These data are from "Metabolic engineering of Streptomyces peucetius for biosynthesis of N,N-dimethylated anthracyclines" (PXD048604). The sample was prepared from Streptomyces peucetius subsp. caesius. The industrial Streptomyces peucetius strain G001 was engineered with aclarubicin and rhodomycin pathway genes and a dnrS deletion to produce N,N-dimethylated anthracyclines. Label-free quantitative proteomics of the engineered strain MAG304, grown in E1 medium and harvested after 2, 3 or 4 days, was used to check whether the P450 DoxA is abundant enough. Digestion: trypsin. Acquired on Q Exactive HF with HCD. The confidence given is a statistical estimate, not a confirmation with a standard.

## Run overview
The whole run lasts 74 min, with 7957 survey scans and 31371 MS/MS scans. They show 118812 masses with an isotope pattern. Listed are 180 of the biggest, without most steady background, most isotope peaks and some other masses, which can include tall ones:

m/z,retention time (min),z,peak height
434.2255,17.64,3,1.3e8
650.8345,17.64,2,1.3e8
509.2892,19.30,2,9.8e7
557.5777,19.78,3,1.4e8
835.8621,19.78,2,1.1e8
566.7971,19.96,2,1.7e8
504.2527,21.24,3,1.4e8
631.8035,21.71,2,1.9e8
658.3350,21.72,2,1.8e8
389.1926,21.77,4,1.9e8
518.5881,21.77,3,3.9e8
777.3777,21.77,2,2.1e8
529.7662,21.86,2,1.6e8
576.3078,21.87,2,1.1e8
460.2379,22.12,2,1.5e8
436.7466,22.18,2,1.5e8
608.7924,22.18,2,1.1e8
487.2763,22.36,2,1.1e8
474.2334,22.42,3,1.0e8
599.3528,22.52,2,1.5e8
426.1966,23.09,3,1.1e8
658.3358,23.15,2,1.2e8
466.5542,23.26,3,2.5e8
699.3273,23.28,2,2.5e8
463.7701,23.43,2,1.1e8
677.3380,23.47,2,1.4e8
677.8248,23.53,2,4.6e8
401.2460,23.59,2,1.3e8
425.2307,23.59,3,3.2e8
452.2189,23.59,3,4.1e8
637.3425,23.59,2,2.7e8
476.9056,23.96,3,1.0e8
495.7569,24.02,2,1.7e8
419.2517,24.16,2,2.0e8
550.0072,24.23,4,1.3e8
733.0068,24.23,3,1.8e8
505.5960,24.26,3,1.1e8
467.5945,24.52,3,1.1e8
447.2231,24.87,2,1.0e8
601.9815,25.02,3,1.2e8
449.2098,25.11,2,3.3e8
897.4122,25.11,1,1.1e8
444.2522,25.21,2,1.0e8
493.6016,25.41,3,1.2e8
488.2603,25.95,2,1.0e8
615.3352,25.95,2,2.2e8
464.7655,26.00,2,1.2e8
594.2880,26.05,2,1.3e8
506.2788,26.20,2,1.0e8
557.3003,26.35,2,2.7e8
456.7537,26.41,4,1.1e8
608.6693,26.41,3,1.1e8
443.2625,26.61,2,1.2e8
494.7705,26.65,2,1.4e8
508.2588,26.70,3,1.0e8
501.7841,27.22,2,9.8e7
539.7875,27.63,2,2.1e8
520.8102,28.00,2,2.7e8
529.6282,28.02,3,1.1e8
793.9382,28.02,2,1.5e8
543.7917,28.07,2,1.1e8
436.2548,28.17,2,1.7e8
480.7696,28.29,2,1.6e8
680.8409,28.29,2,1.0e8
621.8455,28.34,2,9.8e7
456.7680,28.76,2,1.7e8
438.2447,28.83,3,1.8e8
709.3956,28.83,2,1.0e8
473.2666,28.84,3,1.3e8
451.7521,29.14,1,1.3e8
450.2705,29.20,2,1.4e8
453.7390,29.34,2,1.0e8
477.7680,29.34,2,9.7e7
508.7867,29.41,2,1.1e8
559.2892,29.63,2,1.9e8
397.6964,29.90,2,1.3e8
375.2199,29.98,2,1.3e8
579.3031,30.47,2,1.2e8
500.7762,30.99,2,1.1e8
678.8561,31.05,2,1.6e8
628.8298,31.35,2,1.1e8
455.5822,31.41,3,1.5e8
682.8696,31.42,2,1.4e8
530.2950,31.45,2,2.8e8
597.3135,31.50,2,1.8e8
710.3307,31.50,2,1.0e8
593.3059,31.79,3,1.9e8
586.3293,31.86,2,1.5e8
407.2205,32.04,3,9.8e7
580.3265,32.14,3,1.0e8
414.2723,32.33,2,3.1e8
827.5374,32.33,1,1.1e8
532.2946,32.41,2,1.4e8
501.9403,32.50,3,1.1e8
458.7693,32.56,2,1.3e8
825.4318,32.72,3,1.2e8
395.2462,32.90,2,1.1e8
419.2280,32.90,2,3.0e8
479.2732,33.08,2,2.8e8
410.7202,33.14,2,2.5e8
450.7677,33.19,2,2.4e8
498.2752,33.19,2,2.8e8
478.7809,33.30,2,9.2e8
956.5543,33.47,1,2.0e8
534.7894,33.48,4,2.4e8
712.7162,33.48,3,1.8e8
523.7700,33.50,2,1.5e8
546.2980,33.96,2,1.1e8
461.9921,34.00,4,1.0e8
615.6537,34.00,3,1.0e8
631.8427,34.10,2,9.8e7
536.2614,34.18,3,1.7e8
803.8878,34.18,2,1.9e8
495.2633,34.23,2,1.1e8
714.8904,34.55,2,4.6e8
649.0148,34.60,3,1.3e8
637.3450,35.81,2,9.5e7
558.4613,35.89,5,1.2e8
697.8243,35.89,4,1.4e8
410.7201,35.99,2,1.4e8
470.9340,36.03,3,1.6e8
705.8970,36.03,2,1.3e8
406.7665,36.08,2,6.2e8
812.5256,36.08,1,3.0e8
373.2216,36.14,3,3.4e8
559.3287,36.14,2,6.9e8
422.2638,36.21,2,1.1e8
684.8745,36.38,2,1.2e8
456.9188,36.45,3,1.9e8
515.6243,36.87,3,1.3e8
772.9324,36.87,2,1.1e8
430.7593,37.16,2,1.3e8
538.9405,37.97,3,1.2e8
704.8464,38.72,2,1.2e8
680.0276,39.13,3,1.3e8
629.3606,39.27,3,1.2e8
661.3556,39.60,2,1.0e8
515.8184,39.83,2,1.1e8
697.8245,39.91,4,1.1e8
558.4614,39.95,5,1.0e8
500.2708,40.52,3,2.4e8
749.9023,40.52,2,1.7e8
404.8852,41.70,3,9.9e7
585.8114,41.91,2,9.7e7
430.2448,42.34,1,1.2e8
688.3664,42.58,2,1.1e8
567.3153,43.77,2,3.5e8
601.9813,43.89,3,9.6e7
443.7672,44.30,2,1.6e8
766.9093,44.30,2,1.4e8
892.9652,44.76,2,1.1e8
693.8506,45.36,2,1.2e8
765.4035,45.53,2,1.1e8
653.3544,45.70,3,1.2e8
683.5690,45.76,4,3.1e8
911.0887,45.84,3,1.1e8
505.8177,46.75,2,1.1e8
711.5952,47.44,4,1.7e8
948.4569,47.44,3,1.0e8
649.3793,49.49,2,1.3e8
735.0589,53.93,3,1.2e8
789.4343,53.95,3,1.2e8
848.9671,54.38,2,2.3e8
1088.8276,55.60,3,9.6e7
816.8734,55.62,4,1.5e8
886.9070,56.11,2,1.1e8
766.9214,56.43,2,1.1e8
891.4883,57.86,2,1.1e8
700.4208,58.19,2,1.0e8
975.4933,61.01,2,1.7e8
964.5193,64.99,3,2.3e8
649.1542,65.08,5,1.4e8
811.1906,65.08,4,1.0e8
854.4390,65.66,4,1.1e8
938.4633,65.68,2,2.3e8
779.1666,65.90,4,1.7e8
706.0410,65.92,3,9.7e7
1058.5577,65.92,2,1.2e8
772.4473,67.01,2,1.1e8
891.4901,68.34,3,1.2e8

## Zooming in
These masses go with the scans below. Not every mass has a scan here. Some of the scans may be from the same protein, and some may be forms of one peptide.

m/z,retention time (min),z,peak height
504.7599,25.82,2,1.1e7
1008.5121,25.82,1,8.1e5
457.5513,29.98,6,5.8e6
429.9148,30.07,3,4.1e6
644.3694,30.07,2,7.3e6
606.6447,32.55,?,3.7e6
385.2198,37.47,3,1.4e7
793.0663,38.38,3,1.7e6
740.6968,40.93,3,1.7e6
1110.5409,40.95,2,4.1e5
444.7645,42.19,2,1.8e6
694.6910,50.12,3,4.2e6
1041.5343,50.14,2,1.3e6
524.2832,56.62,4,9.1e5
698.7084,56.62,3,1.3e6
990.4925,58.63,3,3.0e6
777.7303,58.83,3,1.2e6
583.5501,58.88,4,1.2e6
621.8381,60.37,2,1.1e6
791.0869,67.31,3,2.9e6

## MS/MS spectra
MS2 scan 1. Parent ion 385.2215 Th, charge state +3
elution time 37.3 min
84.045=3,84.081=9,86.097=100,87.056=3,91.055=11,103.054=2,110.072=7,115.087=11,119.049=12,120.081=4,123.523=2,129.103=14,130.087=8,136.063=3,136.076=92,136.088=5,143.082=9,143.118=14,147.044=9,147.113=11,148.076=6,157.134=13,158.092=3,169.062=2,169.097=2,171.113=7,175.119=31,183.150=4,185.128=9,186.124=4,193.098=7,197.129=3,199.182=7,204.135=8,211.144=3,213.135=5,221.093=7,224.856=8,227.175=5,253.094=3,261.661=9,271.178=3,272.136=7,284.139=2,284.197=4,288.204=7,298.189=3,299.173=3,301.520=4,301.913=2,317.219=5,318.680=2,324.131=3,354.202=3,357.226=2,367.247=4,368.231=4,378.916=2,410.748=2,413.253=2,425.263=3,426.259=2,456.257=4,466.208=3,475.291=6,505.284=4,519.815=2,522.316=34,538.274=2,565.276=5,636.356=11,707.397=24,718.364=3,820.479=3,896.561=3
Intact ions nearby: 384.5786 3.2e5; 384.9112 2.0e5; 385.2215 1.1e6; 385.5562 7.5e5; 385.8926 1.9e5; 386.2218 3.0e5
Best match: YGLLANPHLR
Match probability: 99%
Close rivals: none in contention
From: Argininosuccinate synthase (argG, A0ABY6IEV7)
Labelled peaks:
- y1+, 175.119
- y2+, 288.204
- y3+, 425.263
- y3++, 213.135
- y4+, 522.316
- y4++, 261.661
- y5+, 636.356
- y5++, 318.680
- y6+, 707.397
- y6++, 354.202
- y7+, 820.479
- y7++, 410.748
- b2+, 221.093
- y1-NH3+, 158.092
- y2-NH3+, 271.178
- y4-NH3+, 505.284
- a2+, 193.098
- internal GL-CO, 143.118
- internal LA-CO, 157.134
- internal GL, 171.113
- internal LA, 185.128
- internal LL-CO, 199.182
- internal LL, 227.175
- internal GLL, 284.197
- internal LAN, 299.173
- imm L/I, 86.097
- imm N, 87.056
- imm H, 110.072
- imm Y, 136.076
Likely interfering peptide: AAAHDVLSALGK (3+), giving b2+ 143.082, y1+ 147.113, y2+ 204.135, y3+ 317.219, b5+ 466.208, y5+ 475.291, b6+ 565.276

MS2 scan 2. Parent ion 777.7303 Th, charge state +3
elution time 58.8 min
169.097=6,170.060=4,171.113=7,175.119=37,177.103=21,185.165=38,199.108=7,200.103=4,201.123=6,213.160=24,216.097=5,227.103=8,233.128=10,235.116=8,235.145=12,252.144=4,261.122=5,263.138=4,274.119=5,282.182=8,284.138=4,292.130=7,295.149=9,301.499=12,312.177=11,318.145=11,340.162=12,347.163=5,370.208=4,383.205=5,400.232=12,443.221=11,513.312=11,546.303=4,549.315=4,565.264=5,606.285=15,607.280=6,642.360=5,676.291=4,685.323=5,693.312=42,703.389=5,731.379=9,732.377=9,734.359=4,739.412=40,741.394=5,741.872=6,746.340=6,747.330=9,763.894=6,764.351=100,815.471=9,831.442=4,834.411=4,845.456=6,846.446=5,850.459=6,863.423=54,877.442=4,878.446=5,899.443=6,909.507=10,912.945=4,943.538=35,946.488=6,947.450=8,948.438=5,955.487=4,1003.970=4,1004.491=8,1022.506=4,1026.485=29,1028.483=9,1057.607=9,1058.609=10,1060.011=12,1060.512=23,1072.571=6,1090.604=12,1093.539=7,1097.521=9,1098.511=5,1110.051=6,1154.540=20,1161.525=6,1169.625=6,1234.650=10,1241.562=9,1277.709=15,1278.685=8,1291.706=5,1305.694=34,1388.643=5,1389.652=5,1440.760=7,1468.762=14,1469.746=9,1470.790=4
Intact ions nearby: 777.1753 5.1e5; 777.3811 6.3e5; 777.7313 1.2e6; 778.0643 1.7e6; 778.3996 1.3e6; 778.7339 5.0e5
Best match: IVLDRFAQFSGAYVASYMHR
Match probability: 99%
Close rivals: none in contention
Labelled peaks:
- y1+, 175.119
- y2+, 312.177
- y3+, 443.221
- y4+, 606.285
- y5+, 693.312
- y5++, 347.163
- y6+, 764.351
- y7+, 863.423
- y8+, 1026.485
- y9+, 1097.521
- y10+, 1154.540
- y11+, 1241.562
- y12+, 1388.643
- y18++, 1060.011
- b2+, 213.160
- b7+, 815.471
- b8+, 943.538
- b9+, 1090.604
- b11+, 1234.650
- b12+, 1305.694
- b13+, 1468.762
- y2-NH3+, 295.149
- y5-NH3+, 676.291
- y6-H2O+, 746.340
- y6-NH3+, 747.330
- a2+, 185.165
- a12+, 1277.709
- a13+, 1440.760
- internal VA, 171.113
- internal AQ, 200.103
- internal SGA, 216.097
- internal YV-CO, 235.145
- internal YV, 263.138
- internal FSG-H2O, 274.119
- internal FSG, 292.130
- y18++ isotope, 1060.512
- y12+ isotope, 1389.652

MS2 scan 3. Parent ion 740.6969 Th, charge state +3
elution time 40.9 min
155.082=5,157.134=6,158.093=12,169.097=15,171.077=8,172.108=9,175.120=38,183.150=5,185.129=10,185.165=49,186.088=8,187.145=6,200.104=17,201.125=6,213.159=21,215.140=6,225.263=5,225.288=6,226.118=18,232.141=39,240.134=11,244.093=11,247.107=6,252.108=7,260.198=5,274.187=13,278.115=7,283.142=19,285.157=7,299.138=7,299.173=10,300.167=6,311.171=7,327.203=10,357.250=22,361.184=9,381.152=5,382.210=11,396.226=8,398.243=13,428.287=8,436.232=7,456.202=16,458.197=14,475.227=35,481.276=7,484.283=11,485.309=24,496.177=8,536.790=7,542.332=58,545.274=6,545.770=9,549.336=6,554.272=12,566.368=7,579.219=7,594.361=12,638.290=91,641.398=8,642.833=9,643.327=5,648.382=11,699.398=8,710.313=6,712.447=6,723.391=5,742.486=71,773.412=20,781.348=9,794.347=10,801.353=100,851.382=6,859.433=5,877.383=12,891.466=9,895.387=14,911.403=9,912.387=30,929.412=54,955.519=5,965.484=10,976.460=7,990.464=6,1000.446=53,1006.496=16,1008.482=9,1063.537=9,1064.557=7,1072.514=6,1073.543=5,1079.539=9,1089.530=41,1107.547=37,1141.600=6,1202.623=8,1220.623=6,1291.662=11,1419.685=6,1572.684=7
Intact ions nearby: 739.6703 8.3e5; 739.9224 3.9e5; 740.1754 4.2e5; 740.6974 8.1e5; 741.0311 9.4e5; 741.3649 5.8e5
Best match: LVNAIHNEDTLAQYYNEGR
Match probability: 99%
Close rivals: none in contention
From: Argininosuccinate synthase (argG, A0ABY6IEV7)
Labelled peaks:
- y1+, 175.120
- y2+, 232.141
- y3+, 361.184
- y4+, 475.227
- y5+, 638.290
- y6+, 801.353
- y7+, 929.412
- y8+, 1000.446
- y13+, 1572.684
- b2+, 213.159
- b3+, 327.203
- b4+, 398.243
- b6+, 648.382
- b8+, 891.466
- b9+, 1006.496
- b10+, 1107.547
- b10++, 554.272
- b11+, 1220.623
- b12+, 1291.662
- y1-NH3+, 158.093
- y4-NH3+, 458.197
- y7-H2O+, 911.403
- y7-NH3+, 912.387
- y7-H2O++, 456.202
- b10-H2O+, 1089.530
- b10-H2O++, 545.274
- b10-NH3++, 545.770
- b11-H2O+, 1202.623
- a2+, 185.165
- internal AI-CO, 157.134
- internal AQ-CO, 172.108
- internal AI, 185.129
- internal NA, 186.088
- internal TL-CO, 187.145
- internal AQ, 200.104
- internal TL, 215.140
- internal NE, 244.093
- internal HN, 252.108
- internal YN, 278.115
- internal VNA, 285.157
- internal NAI, 299.173
- internal HNE, 381.152
- internal NAIH, 436.232
- internal HNED, 496.177

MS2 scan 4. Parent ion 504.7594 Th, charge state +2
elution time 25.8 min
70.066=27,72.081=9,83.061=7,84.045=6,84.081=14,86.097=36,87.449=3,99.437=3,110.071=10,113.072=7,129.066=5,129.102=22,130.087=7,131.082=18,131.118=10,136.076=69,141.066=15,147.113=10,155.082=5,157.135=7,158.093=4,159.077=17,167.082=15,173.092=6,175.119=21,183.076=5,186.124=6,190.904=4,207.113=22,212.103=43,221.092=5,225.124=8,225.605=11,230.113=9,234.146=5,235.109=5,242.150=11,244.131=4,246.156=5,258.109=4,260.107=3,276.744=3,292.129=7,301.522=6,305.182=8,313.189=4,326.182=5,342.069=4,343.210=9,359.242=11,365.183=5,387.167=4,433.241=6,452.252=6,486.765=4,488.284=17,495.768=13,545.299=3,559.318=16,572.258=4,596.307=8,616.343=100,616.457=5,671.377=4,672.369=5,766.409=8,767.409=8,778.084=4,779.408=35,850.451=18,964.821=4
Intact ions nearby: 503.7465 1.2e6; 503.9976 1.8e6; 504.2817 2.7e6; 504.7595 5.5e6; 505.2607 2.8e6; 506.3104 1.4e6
Best match: ASAYGAEIAR
Match probability: 99%
Close rivals: none in contention
From: Argininosuccinate synthase (argG, A0ABY6IEV7)
Labelled peaks:
- y1+, 175.119
- y2+, 246.156
- y3+, 359.242
- y4+, 488.284
- y5+, 559.318
- y6+, 616.343
- y7+, 779.408
- y8+, 850.451
- b2+, 159.077
- b3+, 230.113
- y1-NH3+, 158.093
- b2-H2O+, 141.066
- b3-H2O+, 212.103
- a2+, 131.082
- internal GA, 129.066
- internal AY-CO, 207.113
- internal YG, 221.092
- internal AY, 235.109
- internal GAE, 258.109
- internal AYG, 292.129
- imm E-H2O, 84.045
- imm L/I, 86.097
- imm Y, 136.076

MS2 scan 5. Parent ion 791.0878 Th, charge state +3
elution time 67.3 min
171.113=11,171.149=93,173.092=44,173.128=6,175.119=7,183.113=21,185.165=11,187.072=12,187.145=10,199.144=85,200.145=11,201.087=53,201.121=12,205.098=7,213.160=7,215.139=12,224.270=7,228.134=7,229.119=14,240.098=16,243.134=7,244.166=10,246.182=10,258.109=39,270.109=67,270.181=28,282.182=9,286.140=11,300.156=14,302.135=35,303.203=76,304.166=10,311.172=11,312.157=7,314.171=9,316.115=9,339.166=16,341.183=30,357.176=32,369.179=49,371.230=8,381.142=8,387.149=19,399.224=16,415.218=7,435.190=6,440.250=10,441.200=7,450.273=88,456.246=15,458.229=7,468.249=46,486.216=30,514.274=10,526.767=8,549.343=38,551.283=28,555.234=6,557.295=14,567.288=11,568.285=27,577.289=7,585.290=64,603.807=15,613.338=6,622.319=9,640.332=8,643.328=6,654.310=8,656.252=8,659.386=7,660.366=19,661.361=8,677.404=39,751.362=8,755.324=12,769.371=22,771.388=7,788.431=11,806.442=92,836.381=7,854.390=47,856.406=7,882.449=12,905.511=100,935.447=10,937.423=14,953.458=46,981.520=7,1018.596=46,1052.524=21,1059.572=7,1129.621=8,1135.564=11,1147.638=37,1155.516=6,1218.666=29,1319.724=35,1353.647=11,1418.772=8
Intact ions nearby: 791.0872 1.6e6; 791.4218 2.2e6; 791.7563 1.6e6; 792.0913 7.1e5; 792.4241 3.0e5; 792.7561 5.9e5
Best match: VVAEGEPGDVVTAELVEQVFGVK
Match probability: 99%
Close rivals: none in contention
Labelled peaks:
- y2+, 246.182
- y3+, 303.203
- y4+, 450.273
- y5+, 549.343
- y6+, 677.404
- y7+, 806.442
- y8+, 905.511
- y9+, 1018.596
- y10+, 1147.638
- y11+, 1218.666
- y12+, 1319.724
- y12++, 660.366
- b2+, 199.144
- b3+, 270.181
- b4+, 399.224
- b5+, 456.246
- b6+, 585.290
- b9+, 854.390
- b10+, 953.458
- b11+, 1052.524
- b14+, 1353.647
- y7-H2O+, 788.431
- y10-H2O+, 1129.621
- b9-H2O+, 836.381
- b10-H2O+, 935.447
- b12-H2O+, 1135.564
- a2+, 171.149
- a4+, 371.230
- a6+, 557.295
- internal VA, 171.113
- internal TA, 173.092
- internal LV-CO, 185.165
- internal EG, 187.072
- internal AE, 201.087
- internal FG, 205.098
- internal LV, 213.160
- internal EL-CO, 215.139
- internal QV, 228.134
- internal VE, 229.119
- internal EQ-H2O, 240.098
- internal EL, 243.134
- internal EQ, 258.109
- internal PGD, 270.109
- internal VAE, 300.156
- internal TAE, 302.135
- internal VFG, 304.166
- internal DVV, 314.171
- internal EGE, 316.115
- internal VEQ-H2O, 339.166
- internal VEQ, 357.176
- internal PGDV, 369.179
- internal AEGE, 387.149
- internal DVVT, 415.218
- internal PGDVV, 468.249

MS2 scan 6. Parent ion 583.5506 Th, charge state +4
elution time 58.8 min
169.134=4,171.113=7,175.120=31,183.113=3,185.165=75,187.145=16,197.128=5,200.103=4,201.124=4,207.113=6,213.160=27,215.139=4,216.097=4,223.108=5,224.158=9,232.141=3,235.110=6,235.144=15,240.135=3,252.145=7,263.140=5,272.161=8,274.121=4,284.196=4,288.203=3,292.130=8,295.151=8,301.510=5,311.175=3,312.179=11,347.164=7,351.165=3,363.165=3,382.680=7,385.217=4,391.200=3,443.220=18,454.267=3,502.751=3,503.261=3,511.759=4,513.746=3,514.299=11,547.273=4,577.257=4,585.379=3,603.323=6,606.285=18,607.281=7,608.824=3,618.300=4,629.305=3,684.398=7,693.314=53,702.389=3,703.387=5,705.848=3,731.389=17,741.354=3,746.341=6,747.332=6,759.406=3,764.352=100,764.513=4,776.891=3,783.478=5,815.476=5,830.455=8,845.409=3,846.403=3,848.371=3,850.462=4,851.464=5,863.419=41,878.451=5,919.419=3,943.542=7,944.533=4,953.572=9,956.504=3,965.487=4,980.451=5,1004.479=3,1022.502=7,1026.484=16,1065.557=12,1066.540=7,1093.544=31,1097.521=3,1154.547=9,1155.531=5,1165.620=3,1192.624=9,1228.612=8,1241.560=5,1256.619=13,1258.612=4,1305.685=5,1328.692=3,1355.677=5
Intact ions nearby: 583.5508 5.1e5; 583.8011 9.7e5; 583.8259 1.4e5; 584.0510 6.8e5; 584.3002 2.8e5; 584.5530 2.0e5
The same neutral mass as scan 2, in a different charge state and at about the same time. The peaks in common include scan 2's y4+, y5+, y5++, y6+, y7+, y8+, y9+ and y10+.
Best match: IVLDRFAQFSGAYVASYMHR
Match probability: 99%
Close rivals: none in contention
Labelled peaks:
- y1+, 175.120
- y2+, 312.179
- y3+, 443.220
- y4+, 606.285
- y5+, 693.314
- y5++, 347.164
- y6+, 764.352
- y6++, 382.680
- y7+, 863.419
- y8+, 1026.484
- y8++, 513.746
- y9+, 1097.521
- y10+, 1154.547
- b2+, 213.160
- b7+, 815.476
- b8+, 943.542
- b12+, 1305.685
- y2-NH3+, 295.151
- y6-H2O+, 746.341
- y6-NH3+, 747.332
- y7-H2O+, 845.409
- y7-NH3+, 846.403
- b11-H2O++, 608.824
- a2+, 185.165
- internal VA, 171.113
- internal AQ, 200.103
- internal FS-CO, 207.113
- internal SGA, 216.097
- internal FS, 235.110
- internal YV-CO, 235.144
- internal YV, 263.140
- internal FSG-H2O, 274.121
- internal FSG, 292.130
- internal QFS, 363.165
- internal GAYV, 391.200

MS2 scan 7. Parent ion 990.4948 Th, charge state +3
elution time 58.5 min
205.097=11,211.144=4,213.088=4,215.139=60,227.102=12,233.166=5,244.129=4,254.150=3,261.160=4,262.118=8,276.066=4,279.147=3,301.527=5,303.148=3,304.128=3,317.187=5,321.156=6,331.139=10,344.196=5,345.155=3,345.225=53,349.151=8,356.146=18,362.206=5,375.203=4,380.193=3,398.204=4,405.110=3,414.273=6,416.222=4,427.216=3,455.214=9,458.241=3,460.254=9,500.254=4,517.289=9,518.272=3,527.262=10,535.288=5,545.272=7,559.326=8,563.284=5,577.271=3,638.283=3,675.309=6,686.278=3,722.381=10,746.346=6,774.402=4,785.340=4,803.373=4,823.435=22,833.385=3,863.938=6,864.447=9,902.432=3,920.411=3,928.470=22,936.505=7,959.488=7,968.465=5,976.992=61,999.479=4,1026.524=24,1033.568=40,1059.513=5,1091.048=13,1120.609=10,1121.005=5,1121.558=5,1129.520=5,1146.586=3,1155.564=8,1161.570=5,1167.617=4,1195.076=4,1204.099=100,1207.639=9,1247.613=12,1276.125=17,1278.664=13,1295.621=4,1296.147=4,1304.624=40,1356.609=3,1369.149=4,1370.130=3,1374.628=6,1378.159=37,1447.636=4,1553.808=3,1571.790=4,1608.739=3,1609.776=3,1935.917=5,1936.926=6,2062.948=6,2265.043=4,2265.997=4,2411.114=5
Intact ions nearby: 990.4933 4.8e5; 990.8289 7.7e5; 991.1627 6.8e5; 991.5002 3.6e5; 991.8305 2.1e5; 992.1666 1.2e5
Best match: TLFGGSPEEVPERYEASSPLTYVDAVR
Match probability: 99%
Close rivals: none in contention
Labelled peaks:
- y3+, 345.225
- y4+, 460.254
- y5+, 559.326
- y6+, 722.381
- y7+, 823.435
- y8+, 936.505
- y9+, 1033.568
- y9++, 517.289
- y10+, 1120.609
- y11+, 1207.639
- y12+, 1278.664
- y15++, 863.938
- y16++, 928.470
- y17++, 976.992
- y18++, 1026.524
- y19++, 1091.048
- y20++, 1155.564
- y21++, 1204.099
- y22++, 1247.613
- y23++, 1276.125
- y24++, 1304.624
- y25++, 1378.159
- b2+, 215.139
- b3+, 362.206
- b6+, 563.284
- b18+, 1936.926
- b22+, 2411.114
- y17-NH3+, 1935.917
- y17-NH3++, 968.465
- y21-H2O++, 1195.076
- y24-H2O++, 1295.621
- y25-H2O++, 1369.149
- b3-H2O+, 344.196
- b5-H2O+, 458.241
- b6-H2O+, 545.272
- b10-H2O+, 999.479
- a6+, 535.288
- internal FG, 205.097
- internal PL, 211.144
- internal PE, 227.102
- internal LF-CO, 233.166
- internal LF, 261.160
- internal FGG, 262.118
- internal FGGS, 349.151
- internal PEE, 356.146
- internal LFGG, 375.203
- internal PEEV, 455.214
- internal PERYE, 675.309
- internal PERYEA, 746.346
- y15++ isotope, 864.447

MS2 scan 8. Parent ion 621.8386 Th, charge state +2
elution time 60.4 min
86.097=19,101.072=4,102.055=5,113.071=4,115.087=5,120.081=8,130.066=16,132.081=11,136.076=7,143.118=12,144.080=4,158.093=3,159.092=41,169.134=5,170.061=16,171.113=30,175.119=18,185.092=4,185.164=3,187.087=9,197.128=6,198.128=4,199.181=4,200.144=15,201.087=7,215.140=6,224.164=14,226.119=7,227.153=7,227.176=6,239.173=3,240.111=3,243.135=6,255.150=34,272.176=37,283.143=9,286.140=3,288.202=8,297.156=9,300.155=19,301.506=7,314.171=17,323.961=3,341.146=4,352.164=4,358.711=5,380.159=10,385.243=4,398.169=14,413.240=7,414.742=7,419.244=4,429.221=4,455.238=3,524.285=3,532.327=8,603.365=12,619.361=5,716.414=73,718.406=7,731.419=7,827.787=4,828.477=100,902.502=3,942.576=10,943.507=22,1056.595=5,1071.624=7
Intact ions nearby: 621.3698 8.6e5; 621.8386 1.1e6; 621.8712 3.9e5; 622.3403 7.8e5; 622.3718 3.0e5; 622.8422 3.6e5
Best match: WLDPQALMIR
Match probability: 99%
Close rivals: none in contention
From: Argininosuccinate synthase (argG, A0ABY6IEV7)
Labelled peaks:
- y1+, 175.119
- y2+, 288.202
- y3+, 419.244
- y4+, 532.327
- y5+, 603.365
- y6+, 731.419
- y7+, 828.477
- y7++, 414.742
- y8+, 943.507
- y9+, 1056.595
- y1-NH3+, 158.093
- a2+, 272.176
- internal PQA, 297.156
- internal DPQ, 341.146
- imm L/I, 86.097
- imm Q, 101.072
- imm W, 159.092
Likely interfering peptide: VAELLPVMTLR (2+), giving b2+ 171.113, b3+ 300.155, b4+ 413.240, y5+ 619.361, y6+ 716.414, y8+ 942.576, y9+ 1071.624

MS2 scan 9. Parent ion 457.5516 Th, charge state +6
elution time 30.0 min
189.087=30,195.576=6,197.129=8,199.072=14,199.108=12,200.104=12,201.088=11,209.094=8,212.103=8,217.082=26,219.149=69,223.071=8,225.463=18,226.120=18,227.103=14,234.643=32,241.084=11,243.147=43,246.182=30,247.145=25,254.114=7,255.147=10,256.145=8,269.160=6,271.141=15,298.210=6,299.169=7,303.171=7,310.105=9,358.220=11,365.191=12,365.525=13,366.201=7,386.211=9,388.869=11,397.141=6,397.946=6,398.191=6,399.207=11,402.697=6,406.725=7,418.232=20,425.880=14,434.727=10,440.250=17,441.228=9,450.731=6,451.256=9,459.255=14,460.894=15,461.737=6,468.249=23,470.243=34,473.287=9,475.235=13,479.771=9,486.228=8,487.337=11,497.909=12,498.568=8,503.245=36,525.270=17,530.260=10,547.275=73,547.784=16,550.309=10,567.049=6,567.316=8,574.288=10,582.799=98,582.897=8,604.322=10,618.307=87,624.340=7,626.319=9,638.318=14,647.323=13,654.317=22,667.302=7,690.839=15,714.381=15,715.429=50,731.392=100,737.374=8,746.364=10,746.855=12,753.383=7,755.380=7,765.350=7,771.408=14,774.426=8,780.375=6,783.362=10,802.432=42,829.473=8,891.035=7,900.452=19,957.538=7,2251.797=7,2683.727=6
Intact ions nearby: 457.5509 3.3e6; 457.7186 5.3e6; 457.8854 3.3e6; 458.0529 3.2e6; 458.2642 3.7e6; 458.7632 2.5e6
Best match: unknown

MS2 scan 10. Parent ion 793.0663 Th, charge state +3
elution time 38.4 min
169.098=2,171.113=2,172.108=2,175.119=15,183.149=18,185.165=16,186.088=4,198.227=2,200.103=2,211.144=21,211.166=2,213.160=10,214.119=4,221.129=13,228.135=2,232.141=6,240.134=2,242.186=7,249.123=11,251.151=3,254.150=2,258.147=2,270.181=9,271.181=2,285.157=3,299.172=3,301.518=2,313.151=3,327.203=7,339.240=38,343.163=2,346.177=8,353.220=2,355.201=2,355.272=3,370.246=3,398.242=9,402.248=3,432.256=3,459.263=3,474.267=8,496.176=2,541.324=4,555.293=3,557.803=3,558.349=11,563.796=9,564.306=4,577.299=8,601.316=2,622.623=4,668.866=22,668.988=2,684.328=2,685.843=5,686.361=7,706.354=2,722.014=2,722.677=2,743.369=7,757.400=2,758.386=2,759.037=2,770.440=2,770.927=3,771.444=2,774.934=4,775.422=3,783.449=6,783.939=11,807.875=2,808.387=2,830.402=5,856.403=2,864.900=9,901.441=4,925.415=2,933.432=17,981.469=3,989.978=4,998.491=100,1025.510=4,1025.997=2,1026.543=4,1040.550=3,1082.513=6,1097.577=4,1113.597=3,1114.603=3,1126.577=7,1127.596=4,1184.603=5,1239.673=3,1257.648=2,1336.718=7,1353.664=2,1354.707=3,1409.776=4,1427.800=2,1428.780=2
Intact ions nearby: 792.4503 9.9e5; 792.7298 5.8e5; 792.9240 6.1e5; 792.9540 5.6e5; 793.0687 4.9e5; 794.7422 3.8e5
Best match: LVNAIHNEDTLAQYYNEGRR isolated at M+1
Match probability: 90%
Close rivals: none in contention
From: Argininosuccinate synthase (argG, A0ABY6IEV7)
Labelled peaks:
- y1+, 175.119
- y11++, 685.843
- y12++, 743.369
- y13++, 807.875
- y14++, 864.900
- y15++, 933.432
- y16++, 989.978
- y17++, 1025.510
- y18++, 1082.513
- y18+++, 722.014
- b2+, 213.160
- b3+, 327.203
- b4+, 398.242
- y11-NH3+, 1353.664
- y14-NH3++, 856.403
- y16-NH3++, 981.469
- a2+, 185.165
- a4+, 370.246

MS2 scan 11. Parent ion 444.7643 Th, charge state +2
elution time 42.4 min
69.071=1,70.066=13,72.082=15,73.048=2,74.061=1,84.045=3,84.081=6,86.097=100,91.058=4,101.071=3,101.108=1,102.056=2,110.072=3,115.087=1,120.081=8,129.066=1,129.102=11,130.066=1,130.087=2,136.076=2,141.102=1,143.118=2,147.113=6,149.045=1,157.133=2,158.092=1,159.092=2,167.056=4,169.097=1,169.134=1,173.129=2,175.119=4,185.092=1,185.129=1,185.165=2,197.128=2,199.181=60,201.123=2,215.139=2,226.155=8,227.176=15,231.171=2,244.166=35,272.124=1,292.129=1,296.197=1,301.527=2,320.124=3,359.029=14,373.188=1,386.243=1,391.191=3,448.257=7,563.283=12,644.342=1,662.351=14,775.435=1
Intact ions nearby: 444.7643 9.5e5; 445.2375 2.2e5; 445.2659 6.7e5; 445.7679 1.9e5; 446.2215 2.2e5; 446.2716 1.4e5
Best match: LIVN(deam)GFPK
Match probability: 99%
Close rivals: none in contention
Labelled peaks:
- y1+, 147.113
- y2+, 244.166
- y4+, 448.257
- y5+, 563.283
- y6+, 662.351
- y7+, 775.435
- b2+, 227.176
- y1-H2O+, 129.102
- y1-NH3+, 130.087
- y2-H2O+, 226.155
- a2+, 199.181
- internal VN(deam)G, 272.124
- internal N(deam)GF, 320.124
- imm P, 70.066
- imm V, 72.082
- imm K-NH3, 84.081
- imm L/I, 86.097
- imm K, 101.108
- imm F, 120.081

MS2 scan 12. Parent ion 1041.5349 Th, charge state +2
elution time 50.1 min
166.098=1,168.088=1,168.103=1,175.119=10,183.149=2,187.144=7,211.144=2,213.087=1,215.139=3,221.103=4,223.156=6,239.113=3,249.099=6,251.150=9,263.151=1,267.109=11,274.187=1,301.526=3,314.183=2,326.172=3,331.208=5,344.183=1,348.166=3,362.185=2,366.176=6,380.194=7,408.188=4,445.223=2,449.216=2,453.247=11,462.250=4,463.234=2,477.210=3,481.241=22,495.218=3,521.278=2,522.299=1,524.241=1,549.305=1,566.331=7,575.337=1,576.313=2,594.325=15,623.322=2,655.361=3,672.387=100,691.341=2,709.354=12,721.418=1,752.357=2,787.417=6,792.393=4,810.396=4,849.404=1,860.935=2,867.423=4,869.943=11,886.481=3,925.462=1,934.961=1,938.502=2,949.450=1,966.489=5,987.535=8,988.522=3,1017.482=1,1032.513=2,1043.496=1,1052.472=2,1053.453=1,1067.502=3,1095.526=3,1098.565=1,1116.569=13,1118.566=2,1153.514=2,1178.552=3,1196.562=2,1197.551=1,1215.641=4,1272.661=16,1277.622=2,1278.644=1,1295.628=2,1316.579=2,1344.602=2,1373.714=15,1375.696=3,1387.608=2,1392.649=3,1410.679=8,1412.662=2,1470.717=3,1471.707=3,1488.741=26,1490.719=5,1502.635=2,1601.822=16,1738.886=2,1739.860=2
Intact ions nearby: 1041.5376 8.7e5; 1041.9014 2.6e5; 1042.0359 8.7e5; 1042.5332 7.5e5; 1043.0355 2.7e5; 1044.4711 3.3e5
Best match: TLEHLDTGVETVDPIMGVR
Match probability: 99%
Close rivals: none in contention
From: Argininosuccinate synthase (argG, A0ABY6IEV7)
Labelled peaks:
- y1+, 175.119
- y2+, 274.187
- y3+, 331.208
- y4+, 462.250
- y5+, 575.337
- y6+, 672.387
- y7+, 787.417
- y8+, 886.481
- y9+, 987.535
- y10+, 1116.569
- y11+, 1215.641
- y12+, 1272.661
- y13+, 1373.714
- y14+, 1488.741
- y15+, 1601.822
- y16+, 1738.886
- y16++, 869.943
- b2+, 215.139
- b3+, 344.183
- b4+, 481.241
- b5+, 594.325
- b6+, 709.354
- b7+, 810.396
- b8+, 867.423
- b9+, 966.489
- b10+, 1095.526
- b13+, 1410.679
- y3-NH3+, 314.183
- y4-NH3+, 445.223
- y6-NH3+, 655.361
- y10-H2O+, 1098.565
- y14-H2O+, 1470.717
- y14-NH3+, 1471.707
- y16-H2O++, 860.935
- y17-H2O++, 925.462
- b3-H2O+, 326.172
- b4-H2O+, 463.234
- b5-H2O+, 576.313
- b6-H2O+, 691.341
- b7-H2O+, 792.393
- b8-H2O+, 849.404
- b12-H2O+, 1277.622
- b13-H2O+, 1392.649
- a2+, 187.144
- a4+, 453.247
- a5+, 566.331
- prec-H2O++, 1032.513
- internal PI-CO, 183.149
- internal PI, 211.144
- internal DP, 213.087
- internal HL-CO, 223.156
- internal EH-CO, 239.113
- internal EH-H2O, 249.099
- internal HL, 251.150
- internal EH, 267.109
- internal LEH-H2O, 362.185
- internal HLD, 366.176
- internal LEH, 380.194
- internal EHLD, 495.218

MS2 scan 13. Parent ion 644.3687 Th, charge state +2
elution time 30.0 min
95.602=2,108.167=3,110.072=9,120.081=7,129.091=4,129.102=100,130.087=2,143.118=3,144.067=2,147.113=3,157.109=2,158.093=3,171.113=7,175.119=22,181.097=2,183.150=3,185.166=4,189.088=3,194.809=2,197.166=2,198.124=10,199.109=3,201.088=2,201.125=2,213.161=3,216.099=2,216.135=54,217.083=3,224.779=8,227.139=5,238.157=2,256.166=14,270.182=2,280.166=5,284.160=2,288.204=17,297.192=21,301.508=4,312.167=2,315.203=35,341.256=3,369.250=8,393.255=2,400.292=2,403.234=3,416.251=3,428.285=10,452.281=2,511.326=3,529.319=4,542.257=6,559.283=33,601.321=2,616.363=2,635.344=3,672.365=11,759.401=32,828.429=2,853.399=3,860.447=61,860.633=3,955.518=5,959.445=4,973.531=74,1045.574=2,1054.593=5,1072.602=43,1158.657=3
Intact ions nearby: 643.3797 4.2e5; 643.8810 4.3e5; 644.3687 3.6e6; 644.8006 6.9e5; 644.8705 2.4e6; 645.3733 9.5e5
Best match: SKVLTSLPTGER
Match probability: 99%
Close rivals: none in contention
From: Argininosuccinate synthase (argG, A0ABY6IEV7)
Labelled peaks:
- y1+, 175.119
- y5+, 559.283
- y6+, 672.365
- y7+, 759.401
- y8+, 860.447
- y9+, 973.531
- y10+, 1072.602
- b2+, 216.135
- b3+, 315.203
- b4+, 428.285
- b6+, 616.363
- y1-H2O+, 157.109
- y1-NH3+, 158.093
- y5-NH3+, 542.257
- y9-H2O+, 955.518
- y10-H2O+, 1054.593
- b2-H2O+, 198.124
- b2-NH3+, 199.109
- b3-H2O+, 297.192
- b5-H2O+, 511.326
- a4+, 400.292
- internal VL-CO, 185.166
- internal TS, 189.088
- internal SL, 201.125
- internal VL, 213.161
- internal KVL, 341.256

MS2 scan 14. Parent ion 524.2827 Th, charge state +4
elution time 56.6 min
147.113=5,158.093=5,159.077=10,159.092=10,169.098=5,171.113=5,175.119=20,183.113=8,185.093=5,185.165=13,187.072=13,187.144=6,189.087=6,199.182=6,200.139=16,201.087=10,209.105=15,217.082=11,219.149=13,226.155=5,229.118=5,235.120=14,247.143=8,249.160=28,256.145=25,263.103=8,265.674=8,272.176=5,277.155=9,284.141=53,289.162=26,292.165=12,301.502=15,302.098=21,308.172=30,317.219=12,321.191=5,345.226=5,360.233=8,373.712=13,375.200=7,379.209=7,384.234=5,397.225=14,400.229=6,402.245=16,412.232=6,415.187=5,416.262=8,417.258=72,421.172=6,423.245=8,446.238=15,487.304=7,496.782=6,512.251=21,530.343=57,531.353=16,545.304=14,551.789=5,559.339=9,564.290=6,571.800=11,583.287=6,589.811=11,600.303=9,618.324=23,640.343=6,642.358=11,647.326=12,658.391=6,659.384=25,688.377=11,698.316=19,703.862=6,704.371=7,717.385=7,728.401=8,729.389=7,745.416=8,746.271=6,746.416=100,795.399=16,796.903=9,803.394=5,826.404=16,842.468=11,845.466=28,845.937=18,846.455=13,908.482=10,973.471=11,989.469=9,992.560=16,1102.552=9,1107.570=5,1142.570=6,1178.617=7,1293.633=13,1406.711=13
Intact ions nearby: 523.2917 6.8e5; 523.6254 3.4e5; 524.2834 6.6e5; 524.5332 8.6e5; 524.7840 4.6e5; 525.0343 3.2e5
Best match: IYKPWLDADFVSELGGRK
Match probability: 99%
Close rivals: none in contention
From: Argininosuccinate synthase (argG, A0ABY6IEV7)
Labelled peaks:
- y1+, 147.113
- y3+, 360.233
- y4+, 417.258
- y5+, 530.343
- y5++, 265.674
- y6+, 659.384
- y7+, 746.416
- y7++, 373.712
- y8++, 423.245
- y9+, 992.560
- y9++, 496.782
- y10+, 1107.570
- y11+, 1178.617
- y11++, 589.811
- y12+, 1293.633
- y12++, 647.326
- y13+, 1406.711
- y13++, 703.862
- y14++, 796.903
- b2+, 277.155
- b5+, 688.377
- b9+, 1102.552
- b9++, 551.789
- y4-NH3+, 400.229
- y6-NH3+, 642.358
- y6-H2O++, 321.191
- y7-H2O+, 728.401
- y7-NH3+, 729.389
- a2+, 249.160
- internal DAD, 302.098
- internal LGGR, 384.234
- internal PWL, 397.225
- internal KPW, 412.232
- internal PWLD, 512.251
- internal PWLDA, 583.287
- internal PWLDAD, 698.316
- imm W, 159.092

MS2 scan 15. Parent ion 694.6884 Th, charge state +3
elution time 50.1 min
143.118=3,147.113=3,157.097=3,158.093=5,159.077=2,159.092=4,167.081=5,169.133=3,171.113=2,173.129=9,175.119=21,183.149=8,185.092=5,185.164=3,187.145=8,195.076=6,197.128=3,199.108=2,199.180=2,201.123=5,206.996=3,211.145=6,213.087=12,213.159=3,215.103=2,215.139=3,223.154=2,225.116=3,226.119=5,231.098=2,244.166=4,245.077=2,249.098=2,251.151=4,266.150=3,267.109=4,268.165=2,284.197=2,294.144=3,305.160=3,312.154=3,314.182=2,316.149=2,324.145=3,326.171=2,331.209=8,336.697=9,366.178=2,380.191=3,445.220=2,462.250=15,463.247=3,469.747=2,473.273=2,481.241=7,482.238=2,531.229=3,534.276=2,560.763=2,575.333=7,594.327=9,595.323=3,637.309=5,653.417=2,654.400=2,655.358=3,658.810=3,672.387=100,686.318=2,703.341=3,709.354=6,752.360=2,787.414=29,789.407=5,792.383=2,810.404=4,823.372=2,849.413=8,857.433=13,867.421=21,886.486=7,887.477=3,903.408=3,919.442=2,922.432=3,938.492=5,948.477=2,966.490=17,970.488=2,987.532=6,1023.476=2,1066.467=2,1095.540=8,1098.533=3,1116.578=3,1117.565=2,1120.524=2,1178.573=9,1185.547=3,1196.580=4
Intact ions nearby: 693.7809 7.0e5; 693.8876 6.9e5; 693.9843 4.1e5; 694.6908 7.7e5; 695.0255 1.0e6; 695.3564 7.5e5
Same neutral mass as scan 12, at another charge and at about the same time. Shared peaks include that scan's y3+, y4+, y5+, y6+, y7+, y8+, y9+ and y10+.
Best match: TLEHLDTGVETVDPIMGVR
Match probability: 99%
Close rivals: none in contention
From: Argininosuccinate synthase (argG, A0ABY6IEV7)
Labelled peaks:
- y1+, 175.119
- y3+, 331.209
- y4+, 462.250
- y5+, 575.333
- y6+, 672.387
- y6++, 336.697
- y7+, 787.414
- y8+, 886.486
- y9+, 987.532
- y10+, 1116.578
- b2+, 215.139
- b4+, 481.241
- b5+, 594.327
- b6+, 709.354
- b7+, 810.404
- b8+, 867.421
- b9+, 966.490
- b10+, 1095.540
- b11+, 1196.580
- y1-NH3+, 158.093
- y3-NH3+, 314.182
- y4-NH3+, 445.220
- y6-NH3+, 655.358
- b2-H2O+, 197.128
- b3-H2O+, 326.171
- b7-H2O+, 792.383
- b8-H2O+, 849.413
- b9-H2O+, 948.477
- b11-H2O+, 1178.573
- a2+, 187.145
- a9+, 938.492
- internal GV, 157.097
- internal TG, 159.077
- internal TV-CO, 173.129
- internal PI-CO, 183.149
- internal DP-CO, 185.092
- internal TV, 201.123
- internal PI, 211.145
- internal DP, 213.087
- internal VD, 215.103
- internal HL-CO, 223.154
- internal ET, 231.098
- internal EH-H2O, 249.098
- internal HL, 251.151
- internal EH, 267.109
- internal VDP, 312.154
- internal TVD, 316.149
- internal HLD, 366.178
- internal LEH, 380.191

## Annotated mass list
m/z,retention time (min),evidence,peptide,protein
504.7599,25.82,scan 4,ASAYGAEIAR,argG
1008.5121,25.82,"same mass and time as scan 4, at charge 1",ASAYGAEIAR,argG
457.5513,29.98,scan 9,unlabelled,-
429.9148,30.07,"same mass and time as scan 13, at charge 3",SKVLTSLPTGER,argG
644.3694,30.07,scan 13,SKVLTSLPTGER,argG
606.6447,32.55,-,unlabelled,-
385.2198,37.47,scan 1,YGLLANPHLR,argG
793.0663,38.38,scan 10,LVNAIHNEDTLAQYYNEGRR isolated at M+1,argG
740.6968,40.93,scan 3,LVNAIHNEDTLAQYYNEGR,argG
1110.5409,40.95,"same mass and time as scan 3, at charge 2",LVNAIHNEDTLAQYYNEGR,argG
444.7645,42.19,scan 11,LIVN(deam)GFPK,-
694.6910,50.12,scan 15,TLEHLDTGVETVDPIMGVR,argG
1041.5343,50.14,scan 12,TLEHLDTGVETVDPIMGVR,argG
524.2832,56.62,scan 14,IYKPWLDADFVSELGGRK,argG
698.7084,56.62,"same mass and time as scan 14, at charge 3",IYKPWLDADFVSELGGRK,argG
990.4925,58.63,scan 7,TLFGGSPEEVPERYEASSPLTYVDAVR,-
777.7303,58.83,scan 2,IVLDRFAQFSGAYVASYMHR,-
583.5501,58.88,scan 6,IVLDRFAQFSGAYVASYMHR,-
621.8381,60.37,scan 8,WLDPQALMIR,argG
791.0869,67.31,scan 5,VVAEGEPGDVVTAELVEQVFGVK,-

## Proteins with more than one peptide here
- Scans 1, 3, 4, 8, 10, 12, 13, 14 and 15: 8 peptides of Argininosuccinate synthase (argG, A0ABY6IEV7). These scans cover residues 2-13, 60-69, 143-170, 206-224, 307-326 and 336-345 of its 482 residues.